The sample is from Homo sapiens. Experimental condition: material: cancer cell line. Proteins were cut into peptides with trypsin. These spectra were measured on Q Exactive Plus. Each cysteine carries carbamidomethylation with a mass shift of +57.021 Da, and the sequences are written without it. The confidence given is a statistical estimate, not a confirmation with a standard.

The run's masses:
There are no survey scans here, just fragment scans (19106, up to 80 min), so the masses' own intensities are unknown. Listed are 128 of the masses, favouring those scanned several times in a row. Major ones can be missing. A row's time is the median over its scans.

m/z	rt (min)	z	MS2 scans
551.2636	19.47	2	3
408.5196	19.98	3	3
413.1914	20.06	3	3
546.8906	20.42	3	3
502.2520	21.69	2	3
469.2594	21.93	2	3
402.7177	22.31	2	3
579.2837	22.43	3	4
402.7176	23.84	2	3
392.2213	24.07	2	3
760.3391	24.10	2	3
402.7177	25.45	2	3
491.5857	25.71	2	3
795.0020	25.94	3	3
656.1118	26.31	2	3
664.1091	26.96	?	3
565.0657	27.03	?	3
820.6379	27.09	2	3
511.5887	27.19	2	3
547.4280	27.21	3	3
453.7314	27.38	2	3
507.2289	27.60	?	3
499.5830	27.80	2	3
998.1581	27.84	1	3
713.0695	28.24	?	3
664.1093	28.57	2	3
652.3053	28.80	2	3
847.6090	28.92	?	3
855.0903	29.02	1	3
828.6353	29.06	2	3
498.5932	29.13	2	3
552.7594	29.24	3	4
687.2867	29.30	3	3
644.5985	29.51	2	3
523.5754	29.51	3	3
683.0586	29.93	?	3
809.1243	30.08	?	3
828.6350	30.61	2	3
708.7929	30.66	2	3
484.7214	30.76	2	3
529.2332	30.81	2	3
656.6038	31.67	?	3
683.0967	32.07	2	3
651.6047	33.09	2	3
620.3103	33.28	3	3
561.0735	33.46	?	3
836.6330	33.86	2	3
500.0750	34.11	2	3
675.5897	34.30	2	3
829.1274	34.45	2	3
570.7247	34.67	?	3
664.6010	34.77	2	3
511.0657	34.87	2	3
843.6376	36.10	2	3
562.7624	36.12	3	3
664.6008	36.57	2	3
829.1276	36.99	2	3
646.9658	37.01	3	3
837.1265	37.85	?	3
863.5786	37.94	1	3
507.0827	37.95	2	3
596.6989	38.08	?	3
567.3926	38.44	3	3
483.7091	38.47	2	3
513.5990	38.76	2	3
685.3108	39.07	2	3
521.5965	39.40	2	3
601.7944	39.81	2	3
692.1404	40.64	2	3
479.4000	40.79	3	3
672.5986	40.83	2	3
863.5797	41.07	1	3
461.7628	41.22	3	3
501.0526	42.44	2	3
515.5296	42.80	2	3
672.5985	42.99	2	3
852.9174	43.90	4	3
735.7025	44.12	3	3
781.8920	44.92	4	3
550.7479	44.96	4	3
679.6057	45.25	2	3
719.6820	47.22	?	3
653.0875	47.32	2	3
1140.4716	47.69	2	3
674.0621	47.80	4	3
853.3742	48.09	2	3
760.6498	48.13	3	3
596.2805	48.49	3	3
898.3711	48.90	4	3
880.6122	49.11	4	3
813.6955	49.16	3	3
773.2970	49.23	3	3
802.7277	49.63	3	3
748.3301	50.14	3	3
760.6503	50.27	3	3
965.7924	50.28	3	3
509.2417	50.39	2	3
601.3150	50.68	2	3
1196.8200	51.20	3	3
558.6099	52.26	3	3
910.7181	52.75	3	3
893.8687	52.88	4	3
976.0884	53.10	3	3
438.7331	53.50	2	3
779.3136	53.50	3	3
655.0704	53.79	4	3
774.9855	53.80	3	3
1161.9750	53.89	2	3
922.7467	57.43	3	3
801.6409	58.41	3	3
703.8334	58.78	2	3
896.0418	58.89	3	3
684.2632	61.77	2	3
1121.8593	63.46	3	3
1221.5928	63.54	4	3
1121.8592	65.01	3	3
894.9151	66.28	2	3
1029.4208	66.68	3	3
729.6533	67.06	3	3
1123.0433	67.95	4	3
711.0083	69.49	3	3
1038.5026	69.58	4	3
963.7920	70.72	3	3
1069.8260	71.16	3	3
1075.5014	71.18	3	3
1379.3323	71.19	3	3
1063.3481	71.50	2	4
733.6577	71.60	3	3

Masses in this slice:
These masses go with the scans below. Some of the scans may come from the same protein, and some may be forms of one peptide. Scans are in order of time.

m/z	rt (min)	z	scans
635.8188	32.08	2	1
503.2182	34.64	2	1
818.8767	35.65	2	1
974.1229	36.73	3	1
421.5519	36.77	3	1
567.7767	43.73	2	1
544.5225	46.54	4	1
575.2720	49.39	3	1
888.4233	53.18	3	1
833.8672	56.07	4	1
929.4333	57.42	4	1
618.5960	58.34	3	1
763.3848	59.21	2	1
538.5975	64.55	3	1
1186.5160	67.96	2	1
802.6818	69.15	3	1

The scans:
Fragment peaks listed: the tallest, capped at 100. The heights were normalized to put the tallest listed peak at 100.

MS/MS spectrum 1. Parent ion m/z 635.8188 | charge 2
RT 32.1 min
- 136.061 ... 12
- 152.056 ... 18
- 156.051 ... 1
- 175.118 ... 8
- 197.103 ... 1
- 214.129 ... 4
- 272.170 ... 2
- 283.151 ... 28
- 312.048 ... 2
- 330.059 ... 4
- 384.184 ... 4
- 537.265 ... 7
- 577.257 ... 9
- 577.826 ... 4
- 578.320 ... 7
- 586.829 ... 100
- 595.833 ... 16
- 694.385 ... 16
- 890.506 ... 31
Hits:
- RGS(+79.97)PVPPVPER, probability 90%
From: Protein FAM83H (FAM83H, Q6ZRV2)
Fragment assignments:
175.118 y1
197.103 b2-NH3
214.129 b2
283.151 b3-H3PO4
384.184 y3-NH3
586.829 precursor-H3PO4^2
694.385 y6
890.506 y8

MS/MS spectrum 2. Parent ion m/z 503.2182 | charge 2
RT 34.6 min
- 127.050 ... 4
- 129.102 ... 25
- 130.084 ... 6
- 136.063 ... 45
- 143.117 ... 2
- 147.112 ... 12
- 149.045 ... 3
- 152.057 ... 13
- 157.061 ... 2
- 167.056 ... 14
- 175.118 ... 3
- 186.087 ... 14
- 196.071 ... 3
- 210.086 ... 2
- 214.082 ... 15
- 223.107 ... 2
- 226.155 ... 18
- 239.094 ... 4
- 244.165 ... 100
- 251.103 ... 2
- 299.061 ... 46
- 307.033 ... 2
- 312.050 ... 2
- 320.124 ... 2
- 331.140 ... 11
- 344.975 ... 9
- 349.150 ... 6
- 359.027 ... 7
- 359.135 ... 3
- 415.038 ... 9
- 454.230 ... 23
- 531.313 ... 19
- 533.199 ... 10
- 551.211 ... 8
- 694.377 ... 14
Hits:
- GS(+79.97)SYSSIPK, probability 80%
- GSS(+79.97)YSSIPK, probability 15%
From: Filamin-C (FLNC, Q14315)
Fragment assignments, assuming the first:
127.050 b2-H3PO4
129.102 y1-H2O
130.084 y1-NH3
147.112 y1
214.082 b3-H3PO4
223.107 int. SY-CO
226.155 y2-H2O
244.165 y2
251.103 int. SY
454.230 precursor-H3PO4^2
531.313 y5
551.211 b6-H3PO4
694.377 y6

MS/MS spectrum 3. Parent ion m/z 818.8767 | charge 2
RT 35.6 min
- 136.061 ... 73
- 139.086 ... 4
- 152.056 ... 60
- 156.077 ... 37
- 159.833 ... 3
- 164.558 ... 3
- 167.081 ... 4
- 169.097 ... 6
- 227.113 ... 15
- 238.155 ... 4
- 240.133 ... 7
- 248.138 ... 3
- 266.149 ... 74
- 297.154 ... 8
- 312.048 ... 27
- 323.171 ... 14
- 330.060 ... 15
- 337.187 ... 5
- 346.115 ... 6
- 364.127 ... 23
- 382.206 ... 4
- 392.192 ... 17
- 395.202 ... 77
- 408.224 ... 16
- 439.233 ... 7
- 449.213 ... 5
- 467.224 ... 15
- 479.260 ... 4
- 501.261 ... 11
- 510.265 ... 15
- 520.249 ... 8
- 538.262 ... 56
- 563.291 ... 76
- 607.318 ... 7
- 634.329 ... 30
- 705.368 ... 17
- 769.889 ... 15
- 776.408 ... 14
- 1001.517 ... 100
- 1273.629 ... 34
Hits:
- APAGPSLEETSVSS(+79.97)PK, probability 25%
- APAGPS(+79.97)LEETSVSSPK, probability 25%
- APAGPSLEETSVS(+79.97)SPK, probability 10%
From: HEAT repeat-containing protein 6 (HEATR6, Q6AI08), if the peptide is right
Fragment assignments, assuming the first:
169.097 b2
240.133 b3
297.154 b4
705.368 b8-H2O
769.889 precursor-H3PO4^2

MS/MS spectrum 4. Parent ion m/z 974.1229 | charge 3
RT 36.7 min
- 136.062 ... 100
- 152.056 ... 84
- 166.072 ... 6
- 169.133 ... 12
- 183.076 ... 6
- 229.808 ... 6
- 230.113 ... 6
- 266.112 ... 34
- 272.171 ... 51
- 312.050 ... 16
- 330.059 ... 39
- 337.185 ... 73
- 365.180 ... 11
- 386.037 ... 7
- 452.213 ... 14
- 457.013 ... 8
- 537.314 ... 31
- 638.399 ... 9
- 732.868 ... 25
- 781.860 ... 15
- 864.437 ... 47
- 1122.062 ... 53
Hits:
- (-17.03)-QGPVSQSATQQPVTADKQQGHEPVS(+79.97)PR, probability 90%
From: WW domain-containing adapter protein with coiled-coil (WAC, Q9BTA9)
Fragment assignments:
266.112 b3
272.171 y2
337.185 a4
365.180 b4
452.213 b5
537.314 y5-H3PO4
864.437 y16-H3PO4^2
1122.062 y21-H3PO4^2

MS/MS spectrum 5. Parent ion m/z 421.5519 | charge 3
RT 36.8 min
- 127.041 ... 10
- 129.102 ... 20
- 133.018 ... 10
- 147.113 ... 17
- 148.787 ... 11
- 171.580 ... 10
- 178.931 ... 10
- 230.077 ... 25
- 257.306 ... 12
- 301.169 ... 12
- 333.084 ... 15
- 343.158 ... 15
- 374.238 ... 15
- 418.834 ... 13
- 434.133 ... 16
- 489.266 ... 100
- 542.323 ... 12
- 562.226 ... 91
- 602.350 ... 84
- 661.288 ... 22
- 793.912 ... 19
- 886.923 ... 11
Hits:
- KTCGDVLDNLK, probability 99%
From: Spermine synthase (SMS, P52788)
Fragment assignments:
129.102 y1-H2O
147.113 y1
230.077 int. DN
333.084 int. CGD
343.158 int. LDN
374.238 y3
434.133 int. TCGD
489.266 y4
562.226 b5
602.350 y5
661.288 b6

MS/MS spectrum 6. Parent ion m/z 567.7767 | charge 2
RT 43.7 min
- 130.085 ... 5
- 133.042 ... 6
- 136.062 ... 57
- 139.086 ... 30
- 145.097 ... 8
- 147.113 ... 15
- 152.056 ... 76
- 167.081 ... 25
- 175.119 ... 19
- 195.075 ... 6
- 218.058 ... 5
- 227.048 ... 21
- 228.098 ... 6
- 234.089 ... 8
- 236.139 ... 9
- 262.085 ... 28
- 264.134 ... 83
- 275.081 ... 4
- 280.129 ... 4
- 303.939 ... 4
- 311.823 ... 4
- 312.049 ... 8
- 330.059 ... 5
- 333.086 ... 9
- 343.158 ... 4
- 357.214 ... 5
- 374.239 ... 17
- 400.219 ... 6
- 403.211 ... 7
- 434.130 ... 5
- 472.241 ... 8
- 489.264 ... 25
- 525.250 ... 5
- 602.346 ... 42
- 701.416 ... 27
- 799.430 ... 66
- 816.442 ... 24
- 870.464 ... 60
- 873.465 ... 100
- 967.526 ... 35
Against scan 5, this peptide measures about 128.10 Da lighter. Recurring here: scan 5's y1, y3, y4 and y5. Shifted by that mass: that scan's b5 to 434.130 (b4 here).
Hits:
- TCGDVLDNLK, probability 99%
From: Spermine synthase (SMS, P52788)
Fragment assignments:
130.085 y1-NH3
133.042 imm(C(cam))
147.113 y1
218.058 int. CG
234.089 a2
262.085 b2
333.086 int. CGD
343.158 int. LDN
357.214 y3-NH3
374.239 y3
400.219 y7-NH3^2
434.130 b4
472.241 y4-NH3
489.264 y4
602.346 y5
701.416 y6
816.442 y7
873.465 y8

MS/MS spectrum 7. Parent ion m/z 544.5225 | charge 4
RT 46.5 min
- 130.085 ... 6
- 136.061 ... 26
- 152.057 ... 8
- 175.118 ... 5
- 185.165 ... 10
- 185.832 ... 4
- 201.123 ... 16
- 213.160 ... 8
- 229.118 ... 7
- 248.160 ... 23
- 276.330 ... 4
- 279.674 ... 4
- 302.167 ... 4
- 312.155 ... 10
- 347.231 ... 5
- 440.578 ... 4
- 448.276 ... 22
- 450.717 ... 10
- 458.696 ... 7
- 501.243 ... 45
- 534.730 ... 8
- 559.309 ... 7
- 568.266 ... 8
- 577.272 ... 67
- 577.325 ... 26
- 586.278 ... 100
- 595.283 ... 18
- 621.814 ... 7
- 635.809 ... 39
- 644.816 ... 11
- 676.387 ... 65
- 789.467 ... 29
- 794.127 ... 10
Hits:
- LSGGHS(+79.97)LHETSTVLVETVTK, probability 65%
- LSGGHSLHET(+79.97)STVLVETVTK, probability 15%
- LSGGHSLHETS(+79.97)TVLVETVTK, probability 10%
From: Filamin-C (FLNC, Q14315)
Fragment assignments, assuming the first:
130.085 y1-NH3
185.165 int. VL-CO
201.123 b2
213.160 int. VL
229.118 int. VE
248.160 y2
347.231 y3
448.276 y4
450.717 b9-H3PO4^2
501.243 b10-H3PO4^2
559.309 y5-H2O
577.325 y5
595.283 b12-H3PO4^2
644.816 b13-H3PO4^2
676.387 y6
789.467 y7

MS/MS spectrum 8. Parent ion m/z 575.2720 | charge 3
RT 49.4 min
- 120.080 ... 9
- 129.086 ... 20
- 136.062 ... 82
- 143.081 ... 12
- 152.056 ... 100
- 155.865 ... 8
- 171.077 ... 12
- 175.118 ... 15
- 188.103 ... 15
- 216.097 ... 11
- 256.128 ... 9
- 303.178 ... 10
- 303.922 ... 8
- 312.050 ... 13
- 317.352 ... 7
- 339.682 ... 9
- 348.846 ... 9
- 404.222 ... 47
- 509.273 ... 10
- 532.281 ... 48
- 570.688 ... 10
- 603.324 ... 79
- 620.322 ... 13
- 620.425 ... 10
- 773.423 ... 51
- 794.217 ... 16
Hits:
- NTPASAS(+79.97)LEGLAQTAGR, probability 50%
- NTPAS(+79.97)ASLEGLAQTAGR, probability 25%
- NT(+79.97)PASASLEGLAQTAGR, probability 10%
From: Transmembrane protein 237 (TMEM237, Q96Q45)
Fragment assignments, assuming the first:
175.118 y1
188.103 a2
216.097 b2
256.128 int. PAS
303.178 y3
404.222 y4
532.281 y5
603.324 y6
773.423 y8

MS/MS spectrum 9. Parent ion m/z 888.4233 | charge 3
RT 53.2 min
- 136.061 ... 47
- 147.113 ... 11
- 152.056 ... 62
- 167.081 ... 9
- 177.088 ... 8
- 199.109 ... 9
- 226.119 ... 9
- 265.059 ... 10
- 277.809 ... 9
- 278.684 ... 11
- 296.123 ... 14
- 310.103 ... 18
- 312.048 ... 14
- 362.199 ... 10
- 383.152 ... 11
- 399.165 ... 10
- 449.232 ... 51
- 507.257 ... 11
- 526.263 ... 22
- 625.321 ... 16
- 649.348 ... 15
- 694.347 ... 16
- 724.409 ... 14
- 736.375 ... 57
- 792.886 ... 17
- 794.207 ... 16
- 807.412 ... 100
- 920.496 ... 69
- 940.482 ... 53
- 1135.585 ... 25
Hits:
- TPNNVVSTPAPS(+79.97)PDASQLASSLSSQK, probability 85%
From: LIM domain only protein 7 (LMO7, Q8WWI1)
Fragment assignments:
147.113 y1
199.109 b2
296.123 b3-NH3
362.199 y3
449.232 y4
526.263 b5
625.321 b6
649.348 y6
694.347 b7-H2O
736.375 y7
792.886 y16-H3PO4^2
807.412 y8
920.496 y9
1135.585 y11

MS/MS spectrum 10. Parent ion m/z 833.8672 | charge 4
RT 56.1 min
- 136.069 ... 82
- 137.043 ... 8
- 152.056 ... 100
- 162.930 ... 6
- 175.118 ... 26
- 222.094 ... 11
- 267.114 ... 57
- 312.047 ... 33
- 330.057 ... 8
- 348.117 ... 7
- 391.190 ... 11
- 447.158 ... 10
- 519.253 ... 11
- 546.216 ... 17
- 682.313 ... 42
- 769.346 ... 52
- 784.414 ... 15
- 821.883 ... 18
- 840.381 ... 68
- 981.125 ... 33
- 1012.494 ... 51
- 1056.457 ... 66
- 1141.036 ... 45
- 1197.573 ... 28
Hits:
- MYS(+79.97)FDDVLEEGKRPPTMTVSEASYQSER, probability 60%
- MY(+79.97)SFDDVLEEGKRPPTMTVSEASYQSER, probability 30%
From: LIM domain only protein 7 (LMO7, Q8WWI1)
Fragment assignments, assuming the first:
175.118 y1
267.114 a2
391.190 y3
519.253 y4
682.313 y5
769.346 y6
840.381 y7
1012.494 y18^2
1056.457 y9

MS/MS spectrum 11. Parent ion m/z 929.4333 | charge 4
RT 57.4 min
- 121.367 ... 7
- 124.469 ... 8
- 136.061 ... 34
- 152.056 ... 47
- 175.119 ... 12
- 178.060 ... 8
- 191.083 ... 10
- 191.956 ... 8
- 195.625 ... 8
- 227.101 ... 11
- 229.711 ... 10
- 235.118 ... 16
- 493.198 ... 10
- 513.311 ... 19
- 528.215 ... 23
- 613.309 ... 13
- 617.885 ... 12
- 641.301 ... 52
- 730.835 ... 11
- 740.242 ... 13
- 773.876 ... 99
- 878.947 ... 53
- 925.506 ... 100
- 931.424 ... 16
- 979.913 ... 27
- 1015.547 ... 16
Hits:
- FGGEHIPNS(+79.97)PFHVLACDPLPHEEEPSEVPQLR, probability 60%
From: Filamin-C (FLNC, Q14315), if the peptide is right
Fragment assignments:
175.119 y1
227.101 int. EP
235.118 int. PH
513.311 y4
528.215 b5
613.309 a6
641.301 b6
773.876 y13^2
878.947 y15^2
925.506 y8
979.913 b17^2

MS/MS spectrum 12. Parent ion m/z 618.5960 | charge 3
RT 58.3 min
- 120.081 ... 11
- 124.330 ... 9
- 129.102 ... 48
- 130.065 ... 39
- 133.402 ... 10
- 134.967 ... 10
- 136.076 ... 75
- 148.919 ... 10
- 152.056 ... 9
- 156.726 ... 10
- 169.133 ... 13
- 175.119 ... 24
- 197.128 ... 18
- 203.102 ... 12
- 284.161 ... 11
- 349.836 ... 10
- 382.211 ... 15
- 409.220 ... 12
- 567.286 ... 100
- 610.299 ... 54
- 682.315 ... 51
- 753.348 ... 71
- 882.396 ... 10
Hits:
- SWAS(+79.97)PVYTEADGTFSR, probability 45%
- S(+79.97)WASPVYTEADGTFSR, probability 40%
From: a variant or close relative of LIM domain only protein 7 (LMO7, Q8WWI1)
Fragment assignments, assuming the first:
120.081 imm(F)
136.076 imm(Y)
169.133 int. PV-CO
175.119 y1
197.128 int. PV
409.220 y3
567.286 y5
610.299 b6-H3PO4
682.315 y6
753.348 y7
882.396 y8

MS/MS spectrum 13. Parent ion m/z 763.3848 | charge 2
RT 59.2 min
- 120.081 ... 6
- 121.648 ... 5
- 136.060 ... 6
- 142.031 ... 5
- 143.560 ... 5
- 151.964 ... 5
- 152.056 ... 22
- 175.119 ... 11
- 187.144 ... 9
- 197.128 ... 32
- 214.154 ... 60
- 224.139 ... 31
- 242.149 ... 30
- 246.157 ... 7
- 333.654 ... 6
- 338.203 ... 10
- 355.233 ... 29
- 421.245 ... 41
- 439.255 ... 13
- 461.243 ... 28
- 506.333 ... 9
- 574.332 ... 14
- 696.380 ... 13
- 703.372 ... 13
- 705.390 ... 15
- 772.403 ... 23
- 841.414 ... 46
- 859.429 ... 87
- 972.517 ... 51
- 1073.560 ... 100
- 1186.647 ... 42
Hits:
- QLLTLSS(+79.97)ELSQAR, probability 85%
- QLLTLS(+79.97)SELSQAR, probability 10%
From: Ezrin (EZR, P15311)
Fragment assignments, assuming the first:
175.119 y1
214.154 a2
224.139 b2-H2O
242.149 b2
246.157 y2
338.203 b3-NH3
355.233 b3
439.255 b4-NH3
461.243 y4
574.332 y5
703.372 y6
859.429 y8-H3PO4
972.517 y9-H3PO4
1073.560 y10-H3PO4
1186.647 y11-H3PO4

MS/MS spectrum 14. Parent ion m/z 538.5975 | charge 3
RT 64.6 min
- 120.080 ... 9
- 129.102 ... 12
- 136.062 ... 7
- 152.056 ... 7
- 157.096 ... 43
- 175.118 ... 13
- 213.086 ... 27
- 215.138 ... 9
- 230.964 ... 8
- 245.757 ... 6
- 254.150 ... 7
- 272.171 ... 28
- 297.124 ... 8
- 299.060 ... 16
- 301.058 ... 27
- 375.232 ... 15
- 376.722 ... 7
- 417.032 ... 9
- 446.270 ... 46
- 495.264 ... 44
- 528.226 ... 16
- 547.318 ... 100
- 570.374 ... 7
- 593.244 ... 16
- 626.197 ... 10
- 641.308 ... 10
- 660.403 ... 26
Hits:
- ITES(+79.97)DLSQLTASIR, probability 80%
- ITESDLS(+79.97)QLTASIR, probability 10%
- IT(+79.97)ESDLSQLTASIR, probability 5%
From: Filamin-C (FLNC, Q14315)
Fragment assignments, assuming the first:
175.118 y1
215.138 b2
375.232 y3
446.270 y4
528.226 b5-H3PO4
547.318 y5
626.197 b5
641.308 b6-H3PO4
660.403 y6

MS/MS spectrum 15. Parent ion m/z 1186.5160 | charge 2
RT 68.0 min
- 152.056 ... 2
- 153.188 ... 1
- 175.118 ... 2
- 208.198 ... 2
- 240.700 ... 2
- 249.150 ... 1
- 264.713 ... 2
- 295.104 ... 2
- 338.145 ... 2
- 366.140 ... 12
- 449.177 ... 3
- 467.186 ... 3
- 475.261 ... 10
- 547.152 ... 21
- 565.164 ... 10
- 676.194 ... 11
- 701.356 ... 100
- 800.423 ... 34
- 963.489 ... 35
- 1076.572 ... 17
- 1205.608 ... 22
Hits:
- (-17.03)-QNS(+79.97)ATESADSIEIYVPEAQTR, probability 95%
From: Disks large-associated protein 4 (DLGAP4, Q9Y2H0)
Fragment assignments:
175.118 y1
295.104 b3-H3PO4
366.140 b4-H3PO4
467.186 b5-H3PO4
475.261 y4
547.152 b5-H2O
565.164 b5
676.194 b6-H2O
701.356 y6
800.423 y7
963.489 y8
1076.572 y9
1205.608 y10

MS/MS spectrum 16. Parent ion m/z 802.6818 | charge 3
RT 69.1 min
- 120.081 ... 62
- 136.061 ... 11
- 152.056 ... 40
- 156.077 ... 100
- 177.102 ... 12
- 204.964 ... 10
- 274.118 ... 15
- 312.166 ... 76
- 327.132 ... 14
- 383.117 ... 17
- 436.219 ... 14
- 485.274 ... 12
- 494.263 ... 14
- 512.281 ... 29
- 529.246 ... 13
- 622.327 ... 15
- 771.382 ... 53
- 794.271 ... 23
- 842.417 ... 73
Hits:
- GFS(+79.97)FVAITSDDESQAMQTVGVH, probability 40%
- GFSFVAITS(+79.97)DDESQAMQTVGVH, probability 20%
- GFSFVAITSDDES(+79.97)QAMQTVGVH, probability 15%
- GFSFVAIT(+79.97)SDDESQAMQTVGVH, probability 15%
From: Ribosomal protein S6 kinase alpha-3 (RPS6KA3, P51812)
Fragment assignments, assuming the first:
120.081 imm(F)
156.077 y1
177.102 a2
274.118 b3-H3PO4
312.166 y3
512.281 y5
622.327 y6-H2O
771.382 y7
842.417 y8

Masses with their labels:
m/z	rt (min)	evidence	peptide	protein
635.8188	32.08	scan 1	RGS(+79.97)PVPPVPER	FAM83H
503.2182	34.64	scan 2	GS(+79.97)SYSSIPK (site uncertain)	FLNC
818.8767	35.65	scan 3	APAGPSLEETSVSS(+79.97)PK (only a guess)	HEATR6, if the peptide is right
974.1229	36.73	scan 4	(-17.03)-QGPVSQSATQQPVTADKQQGHEPVS(+79.97)PR	WAC
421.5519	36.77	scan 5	KTCGDVLDNLK	SMS
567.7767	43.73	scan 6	TCGDVLDNLK	SMS
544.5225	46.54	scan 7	LSGGHS(+79.97)LHETSTVLVETVTK (site uncertain)	FLNC
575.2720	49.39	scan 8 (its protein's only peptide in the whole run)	NTPASAS(+79.97)LEGLAQTAGR (site uncertain)	TMEM237 (rests on one peptide)
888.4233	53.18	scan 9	TPNNVVSTPAPS(+79.97)PDASQLASSLSSQK	LMO7
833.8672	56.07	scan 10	MYS(+79.97)FDDVLEEGKRPPTMTVSEASYQSER (site uncertain)	LMO7
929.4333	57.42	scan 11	FGGEHIPNS(+79.97)PFHVLACDPLPHEEEPSEVPQLR (uncertain)	FLNC, if the peptide is right
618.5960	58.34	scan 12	SWAS(+79.97)PVYTEADGTFSR (site uncertain)	a variant or close relative of LMO7
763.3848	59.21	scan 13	QLLTLSS(+79.97)ELSQAR (site uncertain)	EZR
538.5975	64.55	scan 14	ITES(+79.97)DLSQLTASIR (site uncertain)	FLNC
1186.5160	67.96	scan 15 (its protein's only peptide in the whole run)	(-17.03)-QNS(+79.97)ATESADSIEIYVPEAQTR	DLGAP4 (rests on one peptide)
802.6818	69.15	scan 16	GFS(+79.97)FVAITSDDESQAMQTVGVH (site uncertain)	RPS6KA3

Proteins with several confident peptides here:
- Scans 2, 7 and 14: 3 peptides of Filamin-C (FLNC, Q14315). These scans cover residues 1969-1982, 2597-2616 and 2622-2630 of its 2725 residues. Scan 11 may belong here too.
- Scans 5 and 6: 2 peptides of Spermine synthase (SMS, P52788). These scans cover residues 235-245 of its 366 residues.
- Scans 9, 10 and 12: 3 peptides of LIM domain only protein 7 (LMO7, Q8WWI1) or of its close relatives.